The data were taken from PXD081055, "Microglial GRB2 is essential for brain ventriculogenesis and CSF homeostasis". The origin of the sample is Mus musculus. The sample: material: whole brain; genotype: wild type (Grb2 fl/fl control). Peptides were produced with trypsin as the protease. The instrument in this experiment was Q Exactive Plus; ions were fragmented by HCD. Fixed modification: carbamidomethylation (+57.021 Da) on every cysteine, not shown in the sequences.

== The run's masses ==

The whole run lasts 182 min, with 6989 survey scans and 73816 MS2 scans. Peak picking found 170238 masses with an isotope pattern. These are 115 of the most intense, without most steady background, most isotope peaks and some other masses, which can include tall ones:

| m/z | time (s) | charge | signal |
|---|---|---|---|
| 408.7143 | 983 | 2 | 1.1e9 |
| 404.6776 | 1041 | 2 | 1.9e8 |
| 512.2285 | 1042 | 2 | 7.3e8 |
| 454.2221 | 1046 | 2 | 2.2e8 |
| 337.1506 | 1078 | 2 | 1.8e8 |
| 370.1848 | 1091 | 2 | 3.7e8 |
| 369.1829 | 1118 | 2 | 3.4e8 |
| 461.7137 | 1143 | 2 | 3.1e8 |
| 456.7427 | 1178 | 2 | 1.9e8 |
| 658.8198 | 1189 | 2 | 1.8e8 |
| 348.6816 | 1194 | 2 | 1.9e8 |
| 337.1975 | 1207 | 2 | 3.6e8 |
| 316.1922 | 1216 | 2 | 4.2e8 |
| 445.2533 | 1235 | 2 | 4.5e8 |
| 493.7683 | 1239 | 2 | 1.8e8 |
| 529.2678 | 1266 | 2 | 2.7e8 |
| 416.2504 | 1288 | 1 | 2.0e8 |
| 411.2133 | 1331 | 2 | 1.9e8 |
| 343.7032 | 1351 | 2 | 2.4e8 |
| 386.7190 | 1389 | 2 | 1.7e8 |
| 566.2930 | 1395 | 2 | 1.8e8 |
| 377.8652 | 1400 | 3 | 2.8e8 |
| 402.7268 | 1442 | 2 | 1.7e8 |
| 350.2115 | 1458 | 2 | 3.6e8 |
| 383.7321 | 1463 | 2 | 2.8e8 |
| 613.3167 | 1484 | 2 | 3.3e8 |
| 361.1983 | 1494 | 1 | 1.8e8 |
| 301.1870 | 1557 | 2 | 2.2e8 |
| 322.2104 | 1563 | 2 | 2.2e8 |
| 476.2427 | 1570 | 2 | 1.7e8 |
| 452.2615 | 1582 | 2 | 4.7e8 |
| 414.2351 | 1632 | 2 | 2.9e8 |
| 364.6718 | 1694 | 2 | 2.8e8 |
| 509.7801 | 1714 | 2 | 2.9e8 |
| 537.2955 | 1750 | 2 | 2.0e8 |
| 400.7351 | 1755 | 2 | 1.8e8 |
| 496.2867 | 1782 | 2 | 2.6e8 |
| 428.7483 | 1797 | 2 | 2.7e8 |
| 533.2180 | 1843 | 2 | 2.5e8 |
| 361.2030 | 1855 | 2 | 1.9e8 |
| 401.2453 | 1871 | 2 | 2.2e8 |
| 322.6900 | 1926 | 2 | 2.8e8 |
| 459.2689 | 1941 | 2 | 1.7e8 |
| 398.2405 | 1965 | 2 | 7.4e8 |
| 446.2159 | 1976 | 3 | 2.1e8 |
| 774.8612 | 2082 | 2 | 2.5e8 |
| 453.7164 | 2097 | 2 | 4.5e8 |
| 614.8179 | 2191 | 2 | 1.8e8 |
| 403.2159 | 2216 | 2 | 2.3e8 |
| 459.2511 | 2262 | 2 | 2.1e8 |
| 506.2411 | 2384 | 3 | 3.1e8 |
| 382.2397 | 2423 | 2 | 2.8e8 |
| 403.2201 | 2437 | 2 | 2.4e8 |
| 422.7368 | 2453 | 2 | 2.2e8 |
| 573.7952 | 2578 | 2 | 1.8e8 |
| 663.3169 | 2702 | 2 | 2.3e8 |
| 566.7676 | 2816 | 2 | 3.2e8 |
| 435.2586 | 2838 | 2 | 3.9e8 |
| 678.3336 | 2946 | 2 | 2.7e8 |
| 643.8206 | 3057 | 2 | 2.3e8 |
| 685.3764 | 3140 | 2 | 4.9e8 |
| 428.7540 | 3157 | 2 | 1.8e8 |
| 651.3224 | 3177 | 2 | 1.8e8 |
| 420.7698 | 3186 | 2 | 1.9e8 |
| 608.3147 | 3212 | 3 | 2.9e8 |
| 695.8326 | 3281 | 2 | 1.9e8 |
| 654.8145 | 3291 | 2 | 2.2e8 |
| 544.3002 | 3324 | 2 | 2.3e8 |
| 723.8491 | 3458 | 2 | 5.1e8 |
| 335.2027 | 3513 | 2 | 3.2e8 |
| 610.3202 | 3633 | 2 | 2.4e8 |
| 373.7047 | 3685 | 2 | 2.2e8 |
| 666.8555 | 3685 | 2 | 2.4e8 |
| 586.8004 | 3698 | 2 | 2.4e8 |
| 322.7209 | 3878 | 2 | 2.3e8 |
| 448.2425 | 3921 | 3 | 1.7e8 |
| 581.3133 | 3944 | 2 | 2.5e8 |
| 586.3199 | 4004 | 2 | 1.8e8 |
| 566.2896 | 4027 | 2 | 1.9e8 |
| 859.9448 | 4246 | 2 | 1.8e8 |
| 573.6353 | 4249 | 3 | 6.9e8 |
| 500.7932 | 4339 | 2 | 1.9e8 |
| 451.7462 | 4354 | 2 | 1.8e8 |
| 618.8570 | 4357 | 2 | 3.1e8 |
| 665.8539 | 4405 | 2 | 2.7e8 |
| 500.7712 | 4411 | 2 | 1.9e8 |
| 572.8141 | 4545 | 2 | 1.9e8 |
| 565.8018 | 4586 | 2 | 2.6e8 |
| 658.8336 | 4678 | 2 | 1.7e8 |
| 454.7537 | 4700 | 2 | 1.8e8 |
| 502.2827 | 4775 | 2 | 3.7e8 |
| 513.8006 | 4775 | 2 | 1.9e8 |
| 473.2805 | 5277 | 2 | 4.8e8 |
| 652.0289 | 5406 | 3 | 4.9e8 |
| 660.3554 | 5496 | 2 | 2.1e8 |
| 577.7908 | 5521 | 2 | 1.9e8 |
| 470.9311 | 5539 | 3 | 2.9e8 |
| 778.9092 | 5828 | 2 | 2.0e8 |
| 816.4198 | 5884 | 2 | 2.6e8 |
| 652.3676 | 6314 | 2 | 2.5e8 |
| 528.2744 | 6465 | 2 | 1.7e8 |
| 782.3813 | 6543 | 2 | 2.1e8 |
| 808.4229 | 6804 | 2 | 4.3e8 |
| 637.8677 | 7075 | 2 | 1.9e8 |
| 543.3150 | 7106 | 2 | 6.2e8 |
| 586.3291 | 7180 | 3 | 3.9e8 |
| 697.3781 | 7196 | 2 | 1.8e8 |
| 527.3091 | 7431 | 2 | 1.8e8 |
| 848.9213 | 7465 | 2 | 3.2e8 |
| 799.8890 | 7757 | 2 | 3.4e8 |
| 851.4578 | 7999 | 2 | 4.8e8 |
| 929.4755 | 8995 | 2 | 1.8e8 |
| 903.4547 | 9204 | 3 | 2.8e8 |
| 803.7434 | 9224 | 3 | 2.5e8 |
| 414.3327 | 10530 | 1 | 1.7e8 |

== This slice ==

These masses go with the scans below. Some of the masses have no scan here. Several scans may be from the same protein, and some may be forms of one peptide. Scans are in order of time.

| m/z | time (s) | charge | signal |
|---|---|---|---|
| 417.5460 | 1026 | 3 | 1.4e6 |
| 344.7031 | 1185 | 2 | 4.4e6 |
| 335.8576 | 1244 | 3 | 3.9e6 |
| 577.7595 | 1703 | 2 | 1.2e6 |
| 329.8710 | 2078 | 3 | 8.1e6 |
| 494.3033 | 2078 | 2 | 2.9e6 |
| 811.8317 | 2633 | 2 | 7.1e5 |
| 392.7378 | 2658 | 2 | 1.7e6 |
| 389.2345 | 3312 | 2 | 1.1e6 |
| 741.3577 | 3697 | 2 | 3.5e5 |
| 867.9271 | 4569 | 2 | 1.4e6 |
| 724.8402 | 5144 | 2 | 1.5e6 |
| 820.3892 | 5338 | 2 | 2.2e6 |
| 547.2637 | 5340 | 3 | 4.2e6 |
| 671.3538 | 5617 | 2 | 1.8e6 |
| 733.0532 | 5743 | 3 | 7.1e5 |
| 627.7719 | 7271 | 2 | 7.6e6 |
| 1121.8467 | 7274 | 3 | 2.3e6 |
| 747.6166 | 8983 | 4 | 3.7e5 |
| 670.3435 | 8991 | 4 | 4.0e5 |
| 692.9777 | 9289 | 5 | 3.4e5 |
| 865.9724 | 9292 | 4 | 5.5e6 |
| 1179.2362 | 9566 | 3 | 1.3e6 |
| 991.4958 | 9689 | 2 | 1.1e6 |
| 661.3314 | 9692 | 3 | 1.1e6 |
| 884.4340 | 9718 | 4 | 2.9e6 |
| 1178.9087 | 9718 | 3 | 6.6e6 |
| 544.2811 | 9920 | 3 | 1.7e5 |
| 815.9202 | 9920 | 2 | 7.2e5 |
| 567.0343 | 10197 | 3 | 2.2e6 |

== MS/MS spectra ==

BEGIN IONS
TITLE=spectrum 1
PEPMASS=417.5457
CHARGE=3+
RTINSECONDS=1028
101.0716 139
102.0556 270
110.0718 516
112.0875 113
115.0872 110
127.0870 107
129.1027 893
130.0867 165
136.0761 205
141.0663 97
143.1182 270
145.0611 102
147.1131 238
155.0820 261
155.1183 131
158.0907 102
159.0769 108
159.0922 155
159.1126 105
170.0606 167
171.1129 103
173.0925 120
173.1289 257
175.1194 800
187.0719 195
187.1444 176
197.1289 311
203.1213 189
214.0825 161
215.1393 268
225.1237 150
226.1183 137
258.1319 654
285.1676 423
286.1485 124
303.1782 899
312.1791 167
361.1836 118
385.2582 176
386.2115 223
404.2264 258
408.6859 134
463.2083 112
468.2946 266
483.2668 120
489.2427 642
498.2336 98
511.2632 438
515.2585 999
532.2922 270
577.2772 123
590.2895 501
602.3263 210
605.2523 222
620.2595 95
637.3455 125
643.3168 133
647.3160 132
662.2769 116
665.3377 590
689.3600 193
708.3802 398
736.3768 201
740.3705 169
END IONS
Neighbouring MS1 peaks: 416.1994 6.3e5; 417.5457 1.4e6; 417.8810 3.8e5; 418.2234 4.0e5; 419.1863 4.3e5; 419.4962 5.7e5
Ions assigned: 101.07 (Q immonium); 102.06 (E immonium); 112.09 (R-NH3 immonium); 158.09 (y1-NH3); 175.12 (y1); 226.12 (PGA internal); 258.13 (y5²⁺); 285.17 (b2); 286.15 (y2-H2O); 361.18 (y3); 483.27 (a4); 498.23 (y5-NH3); 511.26 (b4); 515.26 (y5); 637.35 (a6); 643.32 (y7); 665.34 (b6); 708.38 (a7); 736.38 (b7); 740.37 (y8)
Assignment: RQPEPGAPGGER
Reliability: almost certain, 99%
Other possibilities: -
Protein: Proton myo-inositol cotransporter (Slc2a13, Q3UHK1)

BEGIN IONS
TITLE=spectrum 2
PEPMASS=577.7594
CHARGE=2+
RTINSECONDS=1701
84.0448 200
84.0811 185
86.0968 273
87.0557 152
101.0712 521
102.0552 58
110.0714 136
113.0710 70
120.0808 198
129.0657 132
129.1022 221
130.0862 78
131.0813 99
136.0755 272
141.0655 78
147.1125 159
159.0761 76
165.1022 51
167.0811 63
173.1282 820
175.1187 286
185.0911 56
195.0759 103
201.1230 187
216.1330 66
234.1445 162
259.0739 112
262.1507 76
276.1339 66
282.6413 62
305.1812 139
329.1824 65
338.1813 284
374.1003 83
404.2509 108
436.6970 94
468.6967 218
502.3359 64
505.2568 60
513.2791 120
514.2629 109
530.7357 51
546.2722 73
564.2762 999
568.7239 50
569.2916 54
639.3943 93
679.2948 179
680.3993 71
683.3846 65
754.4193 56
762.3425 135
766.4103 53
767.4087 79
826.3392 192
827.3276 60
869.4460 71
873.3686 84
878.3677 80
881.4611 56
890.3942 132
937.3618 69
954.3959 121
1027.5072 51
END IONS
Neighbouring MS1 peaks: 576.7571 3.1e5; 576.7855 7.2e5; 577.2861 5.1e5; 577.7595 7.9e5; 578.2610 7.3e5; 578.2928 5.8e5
Ions assigned: 84.04 (E-H2O immonium); 86.10 (L/I immonium); 101.07 (Q immonium); 102.06 (E immonium); 136.08 (Y immonium); 173.13 (a2); 175.12 (y1); 201.12 (b2); 282.64 (y4²⁺); 329.18 (b3); 338.18 (y2); 468.70 (y7-H2O²⁺); 564.28 (y4); 762.34 (y6-CH4SO); 826.34 (y6); 890.39 (y7-CH4SO); 937.36 (y7-NH3); 954.40 (y7)
Assignment: SLQM(ox)DPEYR
Reliability: almost certain, 99%
Other possibilities: -
Protein: Vesicle-fusing ATPase (Nsf, P46460)

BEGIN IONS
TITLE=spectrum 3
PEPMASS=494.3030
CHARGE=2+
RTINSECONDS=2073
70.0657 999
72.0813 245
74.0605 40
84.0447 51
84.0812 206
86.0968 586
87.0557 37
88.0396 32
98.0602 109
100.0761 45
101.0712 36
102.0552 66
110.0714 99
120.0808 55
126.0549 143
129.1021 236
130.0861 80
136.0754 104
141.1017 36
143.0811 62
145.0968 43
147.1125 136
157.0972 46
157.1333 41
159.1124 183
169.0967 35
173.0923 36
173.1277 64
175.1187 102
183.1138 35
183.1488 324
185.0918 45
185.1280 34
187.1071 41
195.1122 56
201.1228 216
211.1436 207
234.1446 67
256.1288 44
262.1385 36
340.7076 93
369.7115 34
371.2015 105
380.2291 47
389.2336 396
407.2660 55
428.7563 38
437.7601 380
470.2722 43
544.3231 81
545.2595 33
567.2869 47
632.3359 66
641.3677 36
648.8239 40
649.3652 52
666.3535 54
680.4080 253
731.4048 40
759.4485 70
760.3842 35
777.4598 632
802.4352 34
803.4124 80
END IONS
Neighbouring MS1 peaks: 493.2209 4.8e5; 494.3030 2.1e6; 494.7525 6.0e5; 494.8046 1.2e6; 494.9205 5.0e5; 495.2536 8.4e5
Ions assigned: 70.07 (P immonium); 72.08 (V immonium); 84.08 (K-NH3 immonium); 86.10 (L/I immonium); 110.07 (H immonium); 129.10 (y1-H2O); 130.09 (y1-NH3); 147.11 (y1); 183.15 (a2); 195.11 (PP internal); 211.14 (b2); 234.14 (y2); 340.71 (y6²⁺); 371.20 (y3); 380.23 (y7-H2O²⁺); 389.23 (y7²⁺); 407.27 (PPLV internal); 428.76 (y8-H2O²⁺); 437.76 (y8²⁺); 470.27 (y4); 544.32 (PPLVH internal); 680.41 (y6); 759.45 (y7-H2O); 777.46 (y7)
Assignment: IPPPLVHSK
Reliability: almost certain, 99%
Other possibilities: -
Protein: Creatine kinase U-type, mitochondrial (Ckmt1, P30275)

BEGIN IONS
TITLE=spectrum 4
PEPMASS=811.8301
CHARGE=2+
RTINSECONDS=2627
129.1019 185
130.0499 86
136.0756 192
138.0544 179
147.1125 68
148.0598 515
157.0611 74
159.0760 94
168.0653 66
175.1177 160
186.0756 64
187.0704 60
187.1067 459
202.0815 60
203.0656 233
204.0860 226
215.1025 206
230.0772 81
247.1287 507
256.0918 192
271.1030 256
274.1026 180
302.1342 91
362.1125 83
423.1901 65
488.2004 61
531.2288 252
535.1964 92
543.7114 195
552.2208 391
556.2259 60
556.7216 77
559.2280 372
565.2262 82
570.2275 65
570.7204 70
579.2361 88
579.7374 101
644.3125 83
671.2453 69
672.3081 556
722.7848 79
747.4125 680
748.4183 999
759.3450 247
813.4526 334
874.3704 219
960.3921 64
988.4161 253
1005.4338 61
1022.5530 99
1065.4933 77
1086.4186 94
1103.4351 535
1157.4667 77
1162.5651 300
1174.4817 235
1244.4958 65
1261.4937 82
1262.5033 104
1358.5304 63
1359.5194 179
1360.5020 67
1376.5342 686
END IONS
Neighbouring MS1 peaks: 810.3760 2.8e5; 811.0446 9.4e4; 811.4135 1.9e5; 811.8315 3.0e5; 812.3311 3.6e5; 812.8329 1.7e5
Ions assigned: 130.05 (y1-H2O); 136.08 (Y immonium); 148.06 (y1); 159.08 (AS internal); 187.07 (DA internal); 187.11 (DV-CO internal); 202.08 (SN internal); 203.07 (SD internal); 215.10 (DV internal); 230.08 (DN internal); 247.13 (y2); 256.09 (DAS-H2O internal); 274.10 (DAS internal); 302.13 (SDV internal); 531.23 (a5); 543.71 (b10-NH3²⁺); 552.22 (b10²⁺); 559.23 (b5); 579.24 (b11-NH3²⁺); 579.74 (b11-NH3²⁺ 13C); 644.31 (a6); 672.31 (b6); 759.35 (b7); 874.37 (b8); 988.42 (b9); 1086.42 (b10-NH3); 1103.44 (b10); 1157.47 (b11-NH3); 1174.48 (b11); 1244.50 (b12-NH3); 1261.49 (b12); 1262.50 (b12 13C); 1358.53 (b13-H2O); 1359.52 (b13-NH3); 1376.53 (b13)
Assignment: GSNYHLSDNDASDVE
Reliability: almost certain, 99%
Other possibilities: -
Protein: Proton myo-inositol cotransporter (Slc2a13, Q3UHK1)

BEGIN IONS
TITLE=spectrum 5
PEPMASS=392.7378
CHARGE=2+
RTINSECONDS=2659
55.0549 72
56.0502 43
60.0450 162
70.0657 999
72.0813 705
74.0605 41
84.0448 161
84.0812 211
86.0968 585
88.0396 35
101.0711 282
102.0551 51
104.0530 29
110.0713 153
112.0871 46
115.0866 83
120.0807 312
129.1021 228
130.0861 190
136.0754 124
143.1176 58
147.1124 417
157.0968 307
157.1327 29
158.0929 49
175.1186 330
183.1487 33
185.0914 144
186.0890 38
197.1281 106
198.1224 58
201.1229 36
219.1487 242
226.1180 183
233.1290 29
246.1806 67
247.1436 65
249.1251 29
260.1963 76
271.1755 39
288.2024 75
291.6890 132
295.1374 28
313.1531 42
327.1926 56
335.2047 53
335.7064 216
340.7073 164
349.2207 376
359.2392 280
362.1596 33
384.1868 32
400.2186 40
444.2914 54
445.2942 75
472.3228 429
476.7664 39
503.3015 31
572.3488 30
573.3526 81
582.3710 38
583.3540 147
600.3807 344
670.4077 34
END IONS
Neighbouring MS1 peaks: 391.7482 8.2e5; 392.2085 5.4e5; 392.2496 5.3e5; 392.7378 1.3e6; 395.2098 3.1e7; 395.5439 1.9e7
Ions assigned: 60.05 (a1); 70.07 (P immonium); 84.04 (Q-NH3 immonium); 86.10 (L/I immonium); 101.07 (Q immonium); 112.09 (R-NH3 immonium); 157.10 (a2); 158.09 (y1-NH3); 175.12 (y1); 185.09 (b2); 198.12 (PQ-CO internal); 226.12 (PQ internal); 271.18 (y2-NH3); 288.20 (y2); 295.14 (b3-H2O); 313.15 (b3); 340.71 (y6-NH3²⁺); 349.22 (y6²⁺); 359.24 (y3); 472.32 (y4); 583.35 (y5-NH3); 600.38 (y5)
Assignment: SPQLALR
Reliability: almost certain, 99%
Other possibilities: -
Protein: UBX domain-containing protein 6 (Ubxn6, Q99PL6)

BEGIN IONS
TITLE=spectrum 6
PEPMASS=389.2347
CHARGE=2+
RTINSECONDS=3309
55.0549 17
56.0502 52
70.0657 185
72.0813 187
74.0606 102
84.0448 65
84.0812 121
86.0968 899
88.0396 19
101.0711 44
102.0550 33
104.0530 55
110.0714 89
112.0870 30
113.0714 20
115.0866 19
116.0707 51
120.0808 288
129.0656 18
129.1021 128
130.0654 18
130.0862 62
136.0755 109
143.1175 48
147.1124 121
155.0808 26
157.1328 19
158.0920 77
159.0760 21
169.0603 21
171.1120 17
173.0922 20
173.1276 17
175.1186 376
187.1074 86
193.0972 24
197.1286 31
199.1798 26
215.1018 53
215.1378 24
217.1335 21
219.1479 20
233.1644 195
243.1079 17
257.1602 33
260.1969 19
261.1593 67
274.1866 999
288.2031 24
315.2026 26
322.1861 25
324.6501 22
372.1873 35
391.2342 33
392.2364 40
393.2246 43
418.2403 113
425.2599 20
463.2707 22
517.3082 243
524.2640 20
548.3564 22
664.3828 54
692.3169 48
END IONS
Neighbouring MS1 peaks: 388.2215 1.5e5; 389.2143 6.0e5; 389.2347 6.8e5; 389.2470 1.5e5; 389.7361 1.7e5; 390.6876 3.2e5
Ions assigned: 72.08 (V immonium); 86.10 (L/I immonium); 112.09 (R-NH3 immonium); 120.08 (F immonium); 158.09 (y1-NH3); 175.12 (y1); 187.11 (VS internal); 233.16 (a2); 257.16 (y2-NH3); 261.16 (b2); 274.19 (y2); 418.24 (y4); 517.31 (y5); 664.38 (y6)
Assignment: LFVSGVR
Reliability: highly likely, 90%
Other possibilities: -
Protein: Arf-GAP with coiled-coil, ANK repeat and PH domain-containing protein (Acap3, Q6NXL5)

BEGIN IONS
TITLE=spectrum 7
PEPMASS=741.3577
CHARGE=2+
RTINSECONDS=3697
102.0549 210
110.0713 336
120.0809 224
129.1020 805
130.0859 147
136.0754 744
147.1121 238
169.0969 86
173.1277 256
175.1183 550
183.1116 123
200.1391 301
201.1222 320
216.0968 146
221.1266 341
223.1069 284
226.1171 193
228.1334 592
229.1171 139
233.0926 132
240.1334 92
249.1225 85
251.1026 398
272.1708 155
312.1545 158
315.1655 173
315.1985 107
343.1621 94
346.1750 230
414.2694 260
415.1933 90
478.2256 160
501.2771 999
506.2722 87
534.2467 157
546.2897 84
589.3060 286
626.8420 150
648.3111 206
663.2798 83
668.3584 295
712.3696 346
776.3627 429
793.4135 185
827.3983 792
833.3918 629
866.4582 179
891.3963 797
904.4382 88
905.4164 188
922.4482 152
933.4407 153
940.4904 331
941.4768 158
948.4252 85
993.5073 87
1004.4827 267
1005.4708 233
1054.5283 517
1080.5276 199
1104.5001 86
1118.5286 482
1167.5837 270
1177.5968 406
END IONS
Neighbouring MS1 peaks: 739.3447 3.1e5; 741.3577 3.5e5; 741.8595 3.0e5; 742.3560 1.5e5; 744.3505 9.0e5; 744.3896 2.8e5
Ions assigned: 136.08 (Y immonium); 175.12 (y1); 223.11 (a2); 233.09 (b2-H2O); 251.10 (b2); 315.17 (SIN internal); 343.16 (NID internal); 346.18 (b3-H2O); 478.23 (b4); 501.28 (y4); 648.31 (y5); 712.37 (y6-CH4SO); 776.36 (y6); 827.40 (y7-CH4SO); 891.40 (y7); 1004.48 (y8); 1054.53 (y9-CH4SO); 1118.53 (y9)
Assignment: YSINIDQM(ox)PQTR
Reliability: almost certain, 99%
Other possibilities: -
Protein: Adhesion G protein-coupled receptor B1 (Adgrb1, Q3UHD1)

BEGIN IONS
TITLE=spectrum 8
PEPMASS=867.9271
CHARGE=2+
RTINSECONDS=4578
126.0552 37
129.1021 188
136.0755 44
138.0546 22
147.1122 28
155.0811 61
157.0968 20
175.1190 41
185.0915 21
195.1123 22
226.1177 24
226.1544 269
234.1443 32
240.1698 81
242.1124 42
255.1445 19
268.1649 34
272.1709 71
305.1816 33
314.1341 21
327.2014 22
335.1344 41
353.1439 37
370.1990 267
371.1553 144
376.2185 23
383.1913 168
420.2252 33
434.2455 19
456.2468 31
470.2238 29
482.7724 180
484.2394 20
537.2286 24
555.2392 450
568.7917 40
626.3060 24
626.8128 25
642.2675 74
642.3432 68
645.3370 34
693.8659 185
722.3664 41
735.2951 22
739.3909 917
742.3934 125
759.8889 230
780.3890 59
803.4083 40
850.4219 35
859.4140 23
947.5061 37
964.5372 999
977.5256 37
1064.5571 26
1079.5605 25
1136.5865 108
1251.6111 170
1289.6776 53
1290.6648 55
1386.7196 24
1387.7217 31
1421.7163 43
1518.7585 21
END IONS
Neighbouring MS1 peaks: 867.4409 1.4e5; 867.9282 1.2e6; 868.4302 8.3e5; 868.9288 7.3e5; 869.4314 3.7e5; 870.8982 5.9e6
Ions assigned: 155.08 (PG internal); 157.10 (SP-CO internal); 175.12 (y1); 185.09 (SP internal); 195.11 (PP internal); 226.15 (PK internal); 242.11 (SPG internal); 255.14 (y2-NH3); 268.16 (PGI internal); 272.17 (y2); 314.13 (b3); 353.14 (b4-H2O); 371.16 (b4); 383.19 (PGID internal); 456.25 (a5); 482.77 (y8²⁺); 484.24 (b5); 555.24 (PGIDGD internal); 568.79 (y10²⁺); 626.31 (y11²⁺); 626.81 (y11²⁺ 13C); 642.34 (y5); 722.37 (y6-NH3); 739.39 (y6); 759.89 (y14²⁺); 803.41 (y15²⁺); 859.41 (precursor-NH3²⁺); 947.51 (y8-NH3); 964.54 (y8); 1079.56 (y9); 1136.59 (y10); 1251.61 (y11); 1421.72 (y13); 1518.76 (y14)
Assignment: (ac)-SSPGIDGDPKPPCLPR
Reliability: almost certain, 99%
Other possibilities: -
Protein: F-box/LRR-repeat protein 16 (Fbxl16, A2RT62)

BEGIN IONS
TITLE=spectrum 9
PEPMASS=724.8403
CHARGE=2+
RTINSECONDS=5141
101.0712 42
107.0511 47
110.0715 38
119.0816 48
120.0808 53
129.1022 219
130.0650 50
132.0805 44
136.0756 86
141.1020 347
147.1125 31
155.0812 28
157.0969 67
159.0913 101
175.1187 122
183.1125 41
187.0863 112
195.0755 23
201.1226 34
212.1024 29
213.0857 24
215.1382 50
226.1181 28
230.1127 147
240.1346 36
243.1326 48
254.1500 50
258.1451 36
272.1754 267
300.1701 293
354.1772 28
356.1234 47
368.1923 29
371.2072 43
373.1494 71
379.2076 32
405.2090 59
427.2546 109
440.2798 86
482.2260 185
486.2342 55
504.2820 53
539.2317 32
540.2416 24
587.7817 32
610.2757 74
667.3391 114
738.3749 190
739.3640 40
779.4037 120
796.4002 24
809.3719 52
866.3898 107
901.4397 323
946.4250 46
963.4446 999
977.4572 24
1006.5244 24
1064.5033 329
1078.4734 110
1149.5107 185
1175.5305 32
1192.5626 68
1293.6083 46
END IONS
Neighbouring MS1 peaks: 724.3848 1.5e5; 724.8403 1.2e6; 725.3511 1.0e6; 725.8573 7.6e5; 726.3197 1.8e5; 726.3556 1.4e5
Ions assigned: 101.07 (Q immonium); 120.08 (F immonium); 155.08 (PG internal); 159.09 (W immonium); 175.12 (y1); 213.09 (DP internal); 226.12 (PGA internal); 272.18 (a2); 300.17 (b2); 354.18 (PGAQ internal); 371.21 (b3); 373.15 (WAD internal); 379.21 (y3); 482.23 (y9²⁺); 486.23 (b4); 610.28 (y5); 809.37 (y7); 866.39 (y8); 946.43 (y9-NH3); 963.44 (y9); 1078.47 (y10); 1149.51 (y11)
Assignment: LWADPGAQACFGR
Reliability: almost certain, 99%
Other possibilities: -
Protein: Guanine nucleotide-binding protein G(z) subunit alpha (Gnaz, O70443)

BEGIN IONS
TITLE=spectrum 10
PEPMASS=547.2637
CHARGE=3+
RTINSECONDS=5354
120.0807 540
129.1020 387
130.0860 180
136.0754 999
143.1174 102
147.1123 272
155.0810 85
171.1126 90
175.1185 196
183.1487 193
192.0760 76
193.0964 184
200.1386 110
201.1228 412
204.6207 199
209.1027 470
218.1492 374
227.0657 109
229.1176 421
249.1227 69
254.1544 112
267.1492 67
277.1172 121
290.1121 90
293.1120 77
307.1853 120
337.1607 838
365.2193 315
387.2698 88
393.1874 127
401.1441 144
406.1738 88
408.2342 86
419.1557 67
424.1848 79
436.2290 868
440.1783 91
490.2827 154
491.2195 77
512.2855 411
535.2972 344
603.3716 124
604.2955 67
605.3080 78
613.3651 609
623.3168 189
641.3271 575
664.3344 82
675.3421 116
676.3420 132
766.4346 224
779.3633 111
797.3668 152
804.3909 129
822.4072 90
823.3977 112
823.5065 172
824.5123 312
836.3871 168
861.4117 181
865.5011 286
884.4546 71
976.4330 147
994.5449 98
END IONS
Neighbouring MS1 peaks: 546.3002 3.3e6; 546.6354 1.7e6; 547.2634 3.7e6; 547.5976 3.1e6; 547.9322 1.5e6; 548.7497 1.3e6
Ions assigned: 120.08 (F immonium); 129.10 (y1-H2O); 130.09 (y1-NH3); 136.08 (Y immonium); 147.11 (y1); 200.14 (y2-H2O); 201.12 (y2-NH3); 209.10 (b2); 218.15 (y2); 229.12 (VE internal); 249.12 (EF-CO internal); 277.12 (EF internal); 293.11 (YE internal); 337.16 (b3); 365.22 (y3); 406.17 (EFF-H2O internal); 408.23 (a4); 424.18 (EFF internal); 436.23 (b4); 440.18 (YEF internal); 491.22 (b9-H2O²⁺); 512.29 (y4); 535.30 (b5); 623.32 (y5-H2O); 641.33 (y5); 664.33 (b6); 779.36 (b7); 804.39 (y6); 836.39 (b8); 861.41 (y7); 976.43 (y8)
Assignment: AHQVVEDGYEFFAK
Reliability: almost certain, 99%
Other possibilities: -
Protein: Serine/threonine-protein phosphatase PP1-beta catalytic subunit (Ppp1cb, P62141) (or a close relative)

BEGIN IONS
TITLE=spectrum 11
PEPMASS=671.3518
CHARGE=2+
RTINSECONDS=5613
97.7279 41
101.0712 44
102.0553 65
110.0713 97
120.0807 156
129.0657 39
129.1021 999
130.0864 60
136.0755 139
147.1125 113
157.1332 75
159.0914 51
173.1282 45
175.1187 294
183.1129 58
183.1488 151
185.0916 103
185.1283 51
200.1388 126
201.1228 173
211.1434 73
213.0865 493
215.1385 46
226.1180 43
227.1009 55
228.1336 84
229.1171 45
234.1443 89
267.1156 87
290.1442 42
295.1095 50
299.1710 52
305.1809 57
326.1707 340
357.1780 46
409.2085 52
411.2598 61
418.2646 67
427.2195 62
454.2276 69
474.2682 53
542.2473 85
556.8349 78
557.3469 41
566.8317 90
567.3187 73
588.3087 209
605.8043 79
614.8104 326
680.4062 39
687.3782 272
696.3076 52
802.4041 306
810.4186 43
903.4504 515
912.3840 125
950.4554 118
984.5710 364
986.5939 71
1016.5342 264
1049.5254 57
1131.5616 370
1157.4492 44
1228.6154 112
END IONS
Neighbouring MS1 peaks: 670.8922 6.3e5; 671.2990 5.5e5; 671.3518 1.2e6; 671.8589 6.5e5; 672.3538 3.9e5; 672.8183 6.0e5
Ions assigned: 175.12 (y1); 183.15 (a2); 211.14 (b2); 290.14 (y2); 299.17 (NAI internal); 326.17 (b3); 427.22 (PDLT internal); 474.27 (y4); 542.25 (PDLTD internal); 588.31 (y5); 605.80 (y11-H2O²⁺); 614.81 (y11²⁺); 687.38 (y6); 802.40 (y7); 903.45 (y8); 1016.53 (y9); 1131.56 (y10); 1228.62 (y11)
Assignment: IPDLTDVNAIDR
Reliability: almost certain, 99%
Other possibilities: -
Protein: Gamma-aminobutyric acid receptor subunit beta-2 (Gabrb2, P63137) (or a close relative)

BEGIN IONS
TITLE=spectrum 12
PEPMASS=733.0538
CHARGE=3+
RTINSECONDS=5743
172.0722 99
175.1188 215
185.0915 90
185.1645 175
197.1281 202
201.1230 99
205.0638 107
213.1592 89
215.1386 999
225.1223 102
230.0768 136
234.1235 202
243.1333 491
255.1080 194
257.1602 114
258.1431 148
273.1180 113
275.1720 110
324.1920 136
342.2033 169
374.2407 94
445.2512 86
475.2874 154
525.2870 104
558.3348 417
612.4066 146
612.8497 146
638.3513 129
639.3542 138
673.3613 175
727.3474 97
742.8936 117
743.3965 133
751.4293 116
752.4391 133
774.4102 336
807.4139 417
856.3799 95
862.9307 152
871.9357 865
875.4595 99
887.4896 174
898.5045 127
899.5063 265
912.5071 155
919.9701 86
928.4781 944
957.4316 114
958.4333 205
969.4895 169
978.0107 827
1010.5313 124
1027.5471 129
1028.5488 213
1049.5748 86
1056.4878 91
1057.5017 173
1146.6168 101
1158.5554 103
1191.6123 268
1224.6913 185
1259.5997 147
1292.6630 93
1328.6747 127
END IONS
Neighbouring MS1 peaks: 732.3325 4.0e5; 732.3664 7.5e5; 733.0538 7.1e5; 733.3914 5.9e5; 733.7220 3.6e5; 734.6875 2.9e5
Ions assigned: 172.07 (NG internal); 175.12 (y1); 185.09 (PS internal); 185.16 (IV-CO internal); 213.16 (IV internal); 215.14 (a2); 225.12 (b2-H2O); 243.13 (b2); 257.16 (y2-NH3); 324.19 (b3-H2O); 342.20 (b3); 445.25 (y4); 558.33 (y5); 673.36 (y6); 742.89 (y13²⁺); 743.40 (y13²⁺ 13C); 774.41 (y7); 807.41 (y14²⁺); 862.93 (y15-H2O²⁺); 871.94 (y15²⁺); 887.49 (y8); 919.97 (y16-NH3²⁺); 928.48 (y16²⁺); 969.49 (y17-NH3²⁺); 978.01 (y17²⁺); 1328.67 (y12)
Assignment: EIVIEERPSQELTDLNGVR
Reliability: almost certain, 99%
Other possibilities: -
Protein: Methylthioribose-1-phosphate isomerase (Mri1, Q9CQT1)

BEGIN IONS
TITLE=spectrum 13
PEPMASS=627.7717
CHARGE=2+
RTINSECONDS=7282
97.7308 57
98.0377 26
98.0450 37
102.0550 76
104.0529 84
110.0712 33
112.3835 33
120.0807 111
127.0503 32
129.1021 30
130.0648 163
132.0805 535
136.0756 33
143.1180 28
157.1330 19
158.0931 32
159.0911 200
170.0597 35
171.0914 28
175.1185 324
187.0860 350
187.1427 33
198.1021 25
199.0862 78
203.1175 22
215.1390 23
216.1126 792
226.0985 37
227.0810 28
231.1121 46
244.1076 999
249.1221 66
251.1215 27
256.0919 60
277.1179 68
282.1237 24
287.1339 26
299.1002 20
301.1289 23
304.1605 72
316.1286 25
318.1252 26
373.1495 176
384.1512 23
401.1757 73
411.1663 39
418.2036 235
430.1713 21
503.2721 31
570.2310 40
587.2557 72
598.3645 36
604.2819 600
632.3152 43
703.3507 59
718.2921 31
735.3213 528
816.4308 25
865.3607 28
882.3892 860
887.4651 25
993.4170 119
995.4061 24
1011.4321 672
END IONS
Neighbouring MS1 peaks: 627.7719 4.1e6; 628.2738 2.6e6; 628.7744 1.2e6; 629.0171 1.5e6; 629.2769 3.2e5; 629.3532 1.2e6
Ions assigned: 102.06 (E immonium); 104.05 (M immonium); 120.08 (F immonium); 158.09 (y1-NH3); 159.09 (W immonium); 175.12 (y1); 216.11 (a2); 226.10 (b2-H2O); 244.11 (b2); 249.12 (EF-CO internal); 277.12 (EF internal); 287.13 (y2-NH3); 301.13 (WN internal); 304.16 (y2); 316.13 (WE internal); 318.13 (MW internal); 373.15 (b3); 401.18 (y3-NH3); 418.20 (y3); 430.17 (WNE internal); 587.26 (y4-NH3); 604.28 (y4); 718.29 (y5-NH3); 735.32 (y5); 865.36 (y6-NH3); 882.39 (y6); 993.42 (y7-H2O); 1011.43 (y7)
Assignment: GWEFMWNER
Reliability: almost certain, 99%
Other possibilities: -
Protein: Creatine kinase U-type, mitochondrial (Ckmt1, P30275) (or a close relative)

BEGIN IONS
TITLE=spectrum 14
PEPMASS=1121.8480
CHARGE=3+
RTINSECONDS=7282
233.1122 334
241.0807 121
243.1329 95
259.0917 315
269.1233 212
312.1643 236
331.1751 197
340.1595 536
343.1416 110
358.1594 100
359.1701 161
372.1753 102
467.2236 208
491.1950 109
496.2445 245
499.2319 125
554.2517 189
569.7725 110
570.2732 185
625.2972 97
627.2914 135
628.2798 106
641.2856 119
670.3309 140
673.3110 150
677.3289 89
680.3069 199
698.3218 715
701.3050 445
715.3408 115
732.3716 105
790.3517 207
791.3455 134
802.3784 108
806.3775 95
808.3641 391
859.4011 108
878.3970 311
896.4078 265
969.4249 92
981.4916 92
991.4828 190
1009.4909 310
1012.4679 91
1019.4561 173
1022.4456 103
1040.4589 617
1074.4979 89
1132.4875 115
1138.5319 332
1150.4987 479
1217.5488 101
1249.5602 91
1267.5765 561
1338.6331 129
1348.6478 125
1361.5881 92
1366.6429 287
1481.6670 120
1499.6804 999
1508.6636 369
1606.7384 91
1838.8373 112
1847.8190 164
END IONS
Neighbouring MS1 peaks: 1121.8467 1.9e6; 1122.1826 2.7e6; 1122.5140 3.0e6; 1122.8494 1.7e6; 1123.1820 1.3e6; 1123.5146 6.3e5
Ions assigned: none
Assignment: no confident match

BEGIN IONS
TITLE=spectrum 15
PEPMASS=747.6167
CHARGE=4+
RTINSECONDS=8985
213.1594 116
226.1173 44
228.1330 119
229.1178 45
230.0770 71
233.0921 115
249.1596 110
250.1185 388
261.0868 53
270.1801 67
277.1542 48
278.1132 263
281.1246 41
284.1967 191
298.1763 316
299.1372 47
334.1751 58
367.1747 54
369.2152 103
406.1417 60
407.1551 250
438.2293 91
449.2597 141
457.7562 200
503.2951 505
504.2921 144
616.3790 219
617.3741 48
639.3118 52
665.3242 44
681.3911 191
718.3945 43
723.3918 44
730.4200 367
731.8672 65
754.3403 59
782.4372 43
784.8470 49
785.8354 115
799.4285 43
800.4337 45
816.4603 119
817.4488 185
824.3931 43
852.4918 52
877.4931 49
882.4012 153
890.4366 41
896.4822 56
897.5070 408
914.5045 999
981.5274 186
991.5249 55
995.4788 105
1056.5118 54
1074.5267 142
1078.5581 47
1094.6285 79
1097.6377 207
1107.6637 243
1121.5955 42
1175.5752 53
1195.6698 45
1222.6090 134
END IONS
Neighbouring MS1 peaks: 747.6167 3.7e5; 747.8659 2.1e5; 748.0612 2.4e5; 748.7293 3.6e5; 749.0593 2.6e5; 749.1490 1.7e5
Ions assigned: 281.12 (PSN-H2O internal); 299.14 (PSN internal); 334.18 (LGY internal); 457.76 (y9²⁺); 503.30 (y5); 616.38 (y6); 730.42 (y7); 784.85 (b12-NH3²⁺); 799.43 (y8-H2O); 800.43 (y8-NH3); 817.45 (y8); 896.48 (y9-H2O); 914.50 (y9); 1056.51 (y10-H2O); 1074.53 (y10); 1175.58 (y11)
Assignment: GWEFM(ox)WNERLGYILTCPSNLGTGLR via the M+1 peak
Reliability: highly likely, 85%
Other possibilities: -
Protein: Creatine kinase U-type, mitochondrial (Ckmt1, P30275) (or a close relative)

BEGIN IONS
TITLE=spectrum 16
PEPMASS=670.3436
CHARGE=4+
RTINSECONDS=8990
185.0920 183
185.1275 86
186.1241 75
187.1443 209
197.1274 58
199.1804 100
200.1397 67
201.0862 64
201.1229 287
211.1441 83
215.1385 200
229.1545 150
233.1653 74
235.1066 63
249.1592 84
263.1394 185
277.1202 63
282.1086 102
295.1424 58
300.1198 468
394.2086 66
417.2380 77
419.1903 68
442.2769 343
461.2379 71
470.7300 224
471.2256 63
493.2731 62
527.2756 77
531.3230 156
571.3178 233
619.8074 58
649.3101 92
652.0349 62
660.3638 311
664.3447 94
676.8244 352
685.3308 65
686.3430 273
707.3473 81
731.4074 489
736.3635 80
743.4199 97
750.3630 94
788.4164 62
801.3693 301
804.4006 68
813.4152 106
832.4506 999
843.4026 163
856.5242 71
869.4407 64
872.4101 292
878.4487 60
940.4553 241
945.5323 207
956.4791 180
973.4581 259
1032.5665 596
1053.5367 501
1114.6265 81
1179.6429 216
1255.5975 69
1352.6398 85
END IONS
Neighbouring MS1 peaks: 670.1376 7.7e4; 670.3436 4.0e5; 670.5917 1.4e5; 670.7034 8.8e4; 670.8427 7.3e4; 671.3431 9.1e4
Ions assigned: 185.09 (b2); 185.13 (AL internal); 187.14 (LT-CO internal); 197.13 (LT-H2O internal); 201.09 (AE internal); 201.12 (SL internal); 211.14 (LP internal); 215.14 (LT internal); 235.11 (FS internal); 277.12 (FE internal); 282.11 (PSD-H2O internal); 295.14 (FF internal); 300.12 (PSD internal); 470.73 (b9²⁺); 527.28 (b6); 531.32 (y4); 660.36 (y5); 664.34 (b7); 676.82 (b13²⁺); 731.41 (y6); 750.36 (b14²⁺); 804.40 (y14-H2O²⁺); 813.42 (y14²⁺); 832.45 (y7); 940.46 (b9); 945.53 (y8); 1032.57 (y9); 1053.54 (b10); 1179.64 (y10); 1352.64 (b13)
Assignment: PSALASHFELPSDFFSLTAEEVKR
Reliability: almost certain, 99%
Other possibilities: -
Protein: UBX domain-containing protein 6 (Ubxn6, Q99PL6)

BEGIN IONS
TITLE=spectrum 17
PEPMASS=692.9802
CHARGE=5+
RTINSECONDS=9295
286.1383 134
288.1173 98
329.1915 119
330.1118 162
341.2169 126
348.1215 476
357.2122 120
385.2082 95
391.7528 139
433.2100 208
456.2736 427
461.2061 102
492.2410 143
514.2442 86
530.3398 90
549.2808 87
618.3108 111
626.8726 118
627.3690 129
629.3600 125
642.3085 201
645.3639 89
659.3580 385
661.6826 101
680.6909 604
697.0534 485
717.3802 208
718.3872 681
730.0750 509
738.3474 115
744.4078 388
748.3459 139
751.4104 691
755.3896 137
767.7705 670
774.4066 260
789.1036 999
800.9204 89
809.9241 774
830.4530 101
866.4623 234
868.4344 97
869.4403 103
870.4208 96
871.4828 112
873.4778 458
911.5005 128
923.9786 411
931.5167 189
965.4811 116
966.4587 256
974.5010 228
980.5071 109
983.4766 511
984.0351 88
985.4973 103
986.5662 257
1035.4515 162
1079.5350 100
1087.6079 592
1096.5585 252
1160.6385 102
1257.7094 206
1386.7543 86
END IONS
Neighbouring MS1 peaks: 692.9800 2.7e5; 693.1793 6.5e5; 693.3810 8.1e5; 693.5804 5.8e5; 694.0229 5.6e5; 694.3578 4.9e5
Ions assigned: 286.14 (b3); 329.19 (y3); 341.22 (NIL internal); 357.21 (a4); 385.21 (b4); 391.75 (y7²⁺); 456.27 (y8²⁺); 514.24 (b5); 626.87 (y11²⁺); 627.37 (y11²⁺ 13C); 642.31 (b6); 661.68 (y17³⁺); 680.69 (y18³⁺); 718.39 (y19³⁺); 751.41 (y20³⁺); 755.39 (b7); 789.10 (y21³⁺); 869.44 (b8); 966.46 (b9-NH3); 983.48 (b9); 1079.54 (b10-NH3); 1096.56 (b10)
Assignment: IDGVEQLNNILVIGM(ox)TNRPDLIDEALLRPGR
Reliability: almost certain, 99%
Other possibilities: -
Protein: Vesicle-fusing ATPase (Nsf, P46460)
Likely also present: MTDIMTEGITIVEDINKR [z=3] - 348.12 (b3); 461.21 (b4); 530.34 (y4); 645.36 (y5); 774.41 (y6); 873.48 (y7); 986.57 (y8); 1087.61 (y9); 1257.71 (y11); 1386.75 (y12)

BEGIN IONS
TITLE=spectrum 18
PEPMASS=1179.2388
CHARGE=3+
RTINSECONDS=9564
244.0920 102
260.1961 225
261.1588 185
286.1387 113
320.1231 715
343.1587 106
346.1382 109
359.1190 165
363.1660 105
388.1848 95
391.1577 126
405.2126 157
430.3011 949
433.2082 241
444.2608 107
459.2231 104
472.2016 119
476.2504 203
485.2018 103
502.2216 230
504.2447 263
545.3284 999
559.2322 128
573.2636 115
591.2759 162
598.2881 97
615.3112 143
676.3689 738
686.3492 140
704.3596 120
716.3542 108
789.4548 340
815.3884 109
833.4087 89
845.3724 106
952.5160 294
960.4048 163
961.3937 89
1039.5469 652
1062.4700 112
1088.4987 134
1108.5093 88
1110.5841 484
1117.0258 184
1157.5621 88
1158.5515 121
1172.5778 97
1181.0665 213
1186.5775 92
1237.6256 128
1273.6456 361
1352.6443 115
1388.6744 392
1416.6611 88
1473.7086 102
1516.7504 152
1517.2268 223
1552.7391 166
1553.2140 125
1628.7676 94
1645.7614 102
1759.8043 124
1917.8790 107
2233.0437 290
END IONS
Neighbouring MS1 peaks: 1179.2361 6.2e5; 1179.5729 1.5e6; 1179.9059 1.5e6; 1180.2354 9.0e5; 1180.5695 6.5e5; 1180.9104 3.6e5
Ions assigned: 244.09 (EN internal); 260.20 (y2); 261.16 (FL internal); 286.14 (N(deam)GI internal); 320.12 (b3); 343.16 (NDI internal); 359.12 (END internal); 405.21 (a4); 430.30 (y4); 433.21 (b4); 444.26 (KPAF internal); 472.20 (LEND internal); 476.25 (a5); 485.20 (YASY internal); 504.24 (b5); 545.33 (y5); 573.26 (b6-H2O); 591.28 (b6); 676.37 (y6); 686.35 (b7-H2O); 704.36 (b7); 789.45 (y7); 815.39 (b8-H2O); 833.41 (b8); 952.52 (y8); 1039.55 (y9); 1062.47 (b10); 1108.51 (y20-NH3²⁺); 1110.58 (y10); 1117.03 (y20²⁺); 1181.07 (y21²⁺); 1237.63 (y22²⁺); 1273.65 (y11); 1388.67 (y12); 1416.66 (y25²⁺); 1645.76 (y14); 1759.80 (y15); 1917.88 (y17); 2233.04 (y20)
Assignment: GDFLASLENDIKPAFGTNQEDYASYIMN(deam)GIIK
Reliability: almost certain, 99%
Other possibilities: -
Protein: Vesicle-fusing ATPase (Nsf, P46460)

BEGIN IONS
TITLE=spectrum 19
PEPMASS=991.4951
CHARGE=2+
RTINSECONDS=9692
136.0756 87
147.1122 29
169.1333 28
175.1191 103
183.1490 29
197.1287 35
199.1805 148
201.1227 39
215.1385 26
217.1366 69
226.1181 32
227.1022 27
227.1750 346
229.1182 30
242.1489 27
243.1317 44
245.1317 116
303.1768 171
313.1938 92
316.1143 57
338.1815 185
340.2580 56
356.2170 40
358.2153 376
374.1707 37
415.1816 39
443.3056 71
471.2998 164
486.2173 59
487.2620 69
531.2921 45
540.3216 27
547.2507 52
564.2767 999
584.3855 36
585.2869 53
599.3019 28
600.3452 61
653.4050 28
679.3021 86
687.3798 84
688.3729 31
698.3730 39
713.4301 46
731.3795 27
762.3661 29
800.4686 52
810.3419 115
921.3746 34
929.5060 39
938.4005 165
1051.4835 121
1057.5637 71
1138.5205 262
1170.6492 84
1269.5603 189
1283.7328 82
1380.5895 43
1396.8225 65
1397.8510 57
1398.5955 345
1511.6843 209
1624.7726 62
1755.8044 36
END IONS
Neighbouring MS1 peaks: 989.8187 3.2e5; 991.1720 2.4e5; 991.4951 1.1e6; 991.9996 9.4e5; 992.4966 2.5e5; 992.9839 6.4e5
Relative to scan 2, this peptide measures about 827.47 Da heavier. Shared peaks include that scan's y1, y2 and y4.
Ions assigned: 136.08 (Y immonium); 175.12 (y1); 199.18 (a2); 201.12 (SL internal); 215.14 (IE-CO internal); 217.14 (LM-CO internal); 227.10 (PE internal); 227.18 (b2); 242.15 (LQ internal); 243.13 (IE internal); 245.13 (LM internal); 338.18 (y2); 356.22 (LIE internal); 358.22 (b3); 374.17 (IEM internal); 443.31 (a4); 471.30 (b4); 547.25 (y4-NH3); 564.28 (y4); 584.39 (b5); 679.30 (y5); 713.43 (b6); 810.34 (y6); 921.37 (y7-NH3); 938.40 (y7); 1051.48 (y8); 1138.52 (y9); 1269.56 (y10); 1380.59 (y11-H2O); 1398.60 (y11); 1511.68 (y12); 1624.77 (y13); 1755.80 (y14)
Assignment: LLMLIEMSLQMDPEYR
Reliability: almost certain, 99%
Other possibilities: -
Protein: Vesicle-fusing ATPase (Nsf, P46460)

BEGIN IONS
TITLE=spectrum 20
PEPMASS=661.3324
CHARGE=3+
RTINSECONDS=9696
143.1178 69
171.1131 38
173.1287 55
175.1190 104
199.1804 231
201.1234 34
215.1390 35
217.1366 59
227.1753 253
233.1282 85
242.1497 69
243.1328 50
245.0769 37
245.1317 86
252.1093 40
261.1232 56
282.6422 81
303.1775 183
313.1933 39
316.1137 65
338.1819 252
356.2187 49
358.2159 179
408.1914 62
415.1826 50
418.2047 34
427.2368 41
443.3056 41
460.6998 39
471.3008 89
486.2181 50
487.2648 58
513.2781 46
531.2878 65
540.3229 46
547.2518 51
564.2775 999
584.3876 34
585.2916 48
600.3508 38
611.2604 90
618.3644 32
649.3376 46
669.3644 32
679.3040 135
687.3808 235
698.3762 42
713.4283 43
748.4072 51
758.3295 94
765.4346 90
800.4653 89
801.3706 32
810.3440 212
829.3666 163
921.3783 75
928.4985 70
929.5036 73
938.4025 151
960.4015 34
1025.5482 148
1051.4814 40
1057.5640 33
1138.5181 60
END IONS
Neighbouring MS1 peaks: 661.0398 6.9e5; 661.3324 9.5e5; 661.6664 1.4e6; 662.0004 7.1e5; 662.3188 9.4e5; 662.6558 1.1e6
Same neutral mass as scan 19, at another charge and at about the same time. Recurring here: scan 19's y1, y2, y4, y5, y6, y7, y8 and y9.
Ions assigned: 173.13 (SL-CO internal); 175.12 (y1); 199.18 (a2); 201.12 (SL internal); 215.14 (IE-CO internal); 217.14 (LM-CO internal); 227.18 (b2); 242.15 (LQ internal); 243.13 (IE internal); 245.13 (LM internal); 282.64 (y4²⁺); 338.18 (y2); 356.22 (LIE internal); 358.22 (b3); 443.31 (a4); 460.70 (y7-H2O²⁺); 471.30 (b4); 547.25 (y4-NH3); 564.28 (y4); 584.39 (b5); 679.30 (y5); 713.43 (b6); 810.34 (y6); 921.38 (y7-NH3); 938.40 (y7); 1051.48 (y8); 1138.52 (y9)
Assignment: LLMLIEMSLQMDPEYR
Reliability: almost certain, 99%
Other possibilities: -
Protein: Vesicle-fusing ATPase (Nsf, P46460)
Likely also present: HNIMDFAMPYFIQVMK [z=3] - 252.11 (b2); 611.26 (b5); 618.36 (y5); 758.33 (b6); 765.43 (y6); 829.37 (b7); 928.50 (y7); 960.40 (b8); 1025.55 (y8)

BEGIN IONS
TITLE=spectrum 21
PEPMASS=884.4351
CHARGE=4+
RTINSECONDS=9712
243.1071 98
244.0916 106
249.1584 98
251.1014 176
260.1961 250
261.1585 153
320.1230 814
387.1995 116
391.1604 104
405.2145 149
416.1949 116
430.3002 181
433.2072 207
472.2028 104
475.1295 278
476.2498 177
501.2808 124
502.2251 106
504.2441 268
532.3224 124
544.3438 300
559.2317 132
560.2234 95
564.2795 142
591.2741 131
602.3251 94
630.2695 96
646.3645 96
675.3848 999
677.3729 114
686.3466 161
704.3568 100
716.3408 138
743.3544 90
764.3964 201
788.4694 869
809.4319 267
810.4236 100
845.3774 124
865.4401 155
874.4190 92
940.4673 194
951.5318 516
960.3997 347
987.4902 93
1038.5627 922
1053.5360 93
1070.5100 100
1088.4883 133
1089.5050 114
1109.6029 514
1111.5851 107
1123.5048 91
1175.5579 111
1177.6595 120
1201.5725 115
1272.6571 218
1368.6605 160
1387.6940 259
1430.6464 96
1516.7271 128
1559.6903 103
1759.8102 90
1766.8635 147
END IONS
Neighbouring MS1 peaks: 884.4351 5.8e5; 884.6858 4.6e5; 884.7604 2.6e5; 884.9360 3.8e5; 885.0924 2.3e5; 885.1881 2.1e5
Compared with scan 18, the neutral mass is about 0.98 Da lighter. The peaks in common include that scan's b3, b4, b5, b6, b7, y2 and y4. Moved by the same mass: scan 18's y5 to 544.34, y6 to 675.38, y7 to 788.47, y8 to 951.53, y9 to 1038.56.
Ions assigned: 243.11 (NQ internal); 244.09 (EN internal); 251.10 (SY internal); 260.20 (y2); 261.16 (FL internal); 320.12 (b3); 405.21 (a4); 416.19 (IMNG internal); 430.30 (y4); 433.21 (b4); 472.20 (LEND internal); 476.25 (a5); 504.24 (b5); 544.34 (y5); 591.27 (b6); 675.38 (y6); 686.35 (b7-H2O); 704.36 (b7); 788.47 (y7); 951.53 (y8); 1038.56 (y9); 1109.60 (y10); 1123.50 (b21-NH3²⁺); 1175.56 (b11); 1272.66 (y11); 1387.69 (y12); 1430.65 (b26²⁺); 1516.73 (y13)
Assignment: GDFLASLENDIKPAFGTNQEDYASYIMNGIIK
Reliability: almost certain, 99%
Other possibilities: -
Protein: Vesicle-fusing ATPase (Nsf, P46460)

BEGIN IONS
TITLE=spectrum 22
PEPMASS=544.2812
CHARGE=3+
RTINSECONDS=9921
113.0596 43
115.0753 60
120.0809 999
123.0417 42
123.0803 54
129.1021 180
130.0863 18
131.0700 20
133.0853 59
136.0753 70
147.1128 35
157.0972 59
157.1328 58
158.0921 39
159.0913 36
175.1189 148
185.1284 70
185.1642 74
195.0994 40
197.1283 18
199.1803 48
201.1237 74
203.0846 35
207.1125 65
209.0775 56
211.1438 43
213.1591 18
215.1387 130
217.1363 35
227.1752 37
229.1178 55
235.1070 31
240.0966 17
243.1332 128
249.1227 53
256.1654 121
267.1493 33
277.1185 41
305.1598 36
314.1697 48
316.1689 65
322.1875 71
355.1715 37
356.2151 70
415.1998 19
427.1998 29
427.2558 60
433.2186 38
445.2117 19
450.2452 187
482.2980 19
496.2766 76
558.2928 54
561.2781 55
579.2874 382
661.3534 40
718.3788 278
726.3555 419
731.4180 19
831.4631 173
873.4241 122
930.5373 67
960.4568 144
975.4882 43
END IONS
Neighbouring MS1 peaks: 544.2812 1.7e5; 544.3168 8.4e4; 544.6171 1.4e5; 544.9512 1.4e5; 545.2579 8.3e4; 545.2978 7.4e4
Ions assigned: 120.08 (F immonium); 157.13 (LA-CO internal); 158.09 (y1-NH3); 175.12 (y1); 185.13 (LA internal); 201.12 (LS internal); 203.08 (AM internal); 207.11 (SF-CO internal); 215.14 (a2); 235.11 (SF internal); 243.13 (b2); 249.12 (FE-CO internal); 277.12 (FE internal); 305.16 (y2-NH3); 314.17 (ELA internal); 316.17 (LAM internal); 322.19 (y2); 355.17 (y5-NH3²⁺); 356.22 (b3); 427.26 (b4); 433.22 (y3-NH3); 445.21 (ELAM internal); 450.25 (y3); 558.29 (b5); 561.28 (y4-H2O); 579.29 (y4); 726.36 (y5); 873.42 (y6); 960.46 (y7)
Assignment: LELAMLSFFEQFR
Reliability: almost certain, 99%
Other possibilities: -
Protein: Exportin-7 (Xpo7, Q9EPK7)

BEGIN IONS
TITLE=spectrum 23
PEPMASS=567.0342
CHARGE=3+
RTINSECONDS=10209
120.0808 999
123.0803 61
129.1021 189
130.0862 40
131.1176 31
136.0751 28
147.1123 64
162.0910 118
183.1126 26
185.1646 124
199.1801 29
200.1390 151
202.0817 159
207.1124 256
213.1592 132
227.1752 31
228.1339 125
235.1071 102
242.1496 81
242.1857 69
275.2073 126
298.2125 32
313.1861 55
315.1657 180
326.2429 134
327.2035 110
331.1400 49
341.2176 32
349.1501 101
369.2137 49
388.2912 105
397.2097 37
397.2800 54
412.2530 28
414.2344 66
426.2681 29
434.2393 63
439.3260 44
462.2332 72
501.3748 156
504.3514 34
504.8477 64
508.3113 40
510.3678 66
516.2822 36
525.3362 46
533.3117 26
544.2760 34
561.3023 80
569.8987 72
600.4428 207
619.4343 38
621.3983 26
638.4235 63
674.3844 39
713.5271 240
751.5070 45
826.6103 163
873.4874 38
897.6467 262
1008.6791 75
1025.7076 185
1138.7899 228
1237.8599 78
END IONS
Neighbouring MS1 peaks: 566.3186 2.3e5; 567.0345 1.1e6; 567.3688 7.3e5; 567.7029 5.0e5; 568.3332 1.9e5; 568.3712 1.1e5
Ions assigned: 120.08 (F immonium); 129.10 (y1-H2O); 130.09 (y1-NH3); 147.11 (y1); 185.16 (LV-CO internal); 199.18 (LL-CO internal); 200.14 (NL-CO internal); 202.08 (SN internal); 207.11 (a2); 213.16 (LV internal); 227.18 (LL internal); 228.13 (NL internal); 235.11 (b2); 242.15 (LQ internal); 242.19 (LK internal); 275.21 (y2); 298.21 (ALL internal); 313.19 (LQA internal); 315.17 (SNL internal); 326.24 (LVL internal); 327.20 (NLV internal); 331.14 (b3-H2O); 341.22 (VLQ internal); 349.15 (b3); 388.29 (y3); 397.28 (ALLV internal); 412.25 (VLQA internal); 414.23 (SNLV internal); 426.27 (LQAL internal); 434.24 (a4); 439.33 (LLVL internal); 462.23 (b4); 501.37 (y4); 504.85 (y9-NH3²⁺); 544.28 (b5-NH3); 561.30 (b5); 569.90 (y10²⁺); 600.44 (y5); 619.43 (y11²⁺); 674.38 (b6); 713.53 (y6); 826.61 (y7); 873.49 (b8); 897.65 (y8); 1008.68 (y9-NH3); 1025.71 (y9); 1138.79 (y10); 1237.86 (y11)
Assignment: FSNLVLQALLVLLKK
Reliability: almost certain, 99%
Other possibilities: -
Protein: Vesicle-fusing ATPase (Nsf, P46460)

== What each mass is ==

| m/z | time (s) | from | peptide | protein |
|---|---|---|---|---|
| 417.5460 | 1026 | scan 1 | RQPEPGAPGGER | Slc2a13 |
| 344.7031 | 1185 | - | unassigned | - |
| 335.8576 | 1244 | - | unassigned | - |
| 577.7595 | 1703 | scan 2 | SLQM(ox)DPEYR | Nsf |
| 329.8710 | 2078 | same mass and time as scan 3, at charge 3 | IPPPLVHSK | Ckmt1 |
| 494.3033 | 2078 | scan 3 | IPPPLVHSK | Ckmt1 |
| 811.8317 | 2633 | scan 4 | GSNYHLSDNDASDVE | Slc2a13 |
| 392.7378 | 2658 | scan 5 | SPQLALR | Ubxn6 |
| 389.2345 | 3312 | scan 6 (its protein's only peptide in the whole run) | LFVSGVR | Acap3 (rests on one peptide) |
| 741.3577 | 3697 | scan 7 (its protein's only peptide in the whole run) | YSINIDQM(ox)PQTR | Adgrb1 (rests on one peptide) |
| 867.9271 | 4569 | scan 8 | (ac)-SSPGIDGDPKPPCLPR | Fbxl16 |
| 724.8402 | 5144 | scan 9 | LWADPGAQACFGR | Gnaz |
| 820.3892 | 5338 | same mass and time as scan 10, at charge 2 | AHQVVEDGYEFFAK | Ppp1cb (or a close relative) |
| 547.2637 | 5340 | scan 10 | AHQVVEDGYEFFAK | Ppp1cb (or a close relative) |
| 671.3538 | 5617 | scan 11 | IPDLTDVNAIDR | Gabrb2 (or a close relative) |
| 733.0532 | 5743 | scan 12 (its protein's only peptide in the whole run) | EIVIEERPSQELTDLNGVR | Mri1 (rests on one peptide) |
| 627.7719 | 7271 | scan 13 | GWEFMWNER | Ckmt1 (or a close relative) |
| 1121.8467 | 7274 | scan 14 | unassigned | - |
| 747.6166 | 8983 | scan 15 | GWEFM(ox)WNERLGYILTCPSNLGTGLR via the M+1 peak | Ckmt1 (or a close relative) |
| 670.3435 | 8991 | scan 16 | PSALASHFELPSDFFSLTAEEVKR | Ubxn6 |
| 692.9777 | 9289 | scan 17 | IDGVEQLNNILVIGM(ox)TNRPDLIDEALLRPGR | Nsf |
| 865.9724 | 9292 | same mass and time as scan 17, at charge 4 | IDGVEQLNNILVIGM(ox)TNRPDLIDEALLRPGR | Nsf |
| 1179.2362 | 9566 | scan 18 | GDFLASLENDIKPAFGTNQEDYASYIMN(deam)GIIK | Nsf |
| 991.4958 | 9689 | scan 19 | LLMLIEMSLQMDPEYR | Nsf |
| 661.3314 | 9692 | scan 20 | LLMLIEMSLQMDPEYR | Nsf |
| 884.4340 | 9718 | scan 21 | GDFLASLENDIKPAFGTNQEDYASYIMNGIIK | Nsf |
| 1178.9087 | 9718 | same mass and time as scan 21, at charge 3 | GDFLASLENDIKPAFGTNQEDYASYIMNGIIK | Nsf |
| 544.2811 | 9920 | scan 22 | LELAMLSFFEQFR | Xpo7 |
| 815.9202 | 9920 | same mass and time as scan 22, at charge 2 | LELAMLSFFEQFR | Xpo7 |
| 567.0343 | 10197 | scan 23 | FSNLVLQALLVLLKK | Nsf |

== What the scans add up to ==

- Scans 1 and 4: 2 peptides of Proton myo-inositol cotransporter (Slc2a13, Q3UHK1). These scans cover residues 26-37 and 623-637 of its 637 residues.
- Scans 2, 17, 18, 19, 20, 21 and 23: 5 peptides of Vesicle-fusing ATPase (Nsf, P46460). These scans cover residues 358-388, 478-509, 618-632 and 710-725 of its 744 residues.
- Scans 3, 13 and 15: 3 peptides of Creatine kinase U-type, mitochondrial (Ckmt1, P30275). These scans cover residues 302-326 and 409-417 of its 418 residues. 2 of the peptides could also come from a close relative.
- Scans 5 and 16: 2 peptides of UBX domain-containing protein 6 (Ubxn6, Q99PL6). These scans cover residues 36-42 and 279-302 of its 442 residues.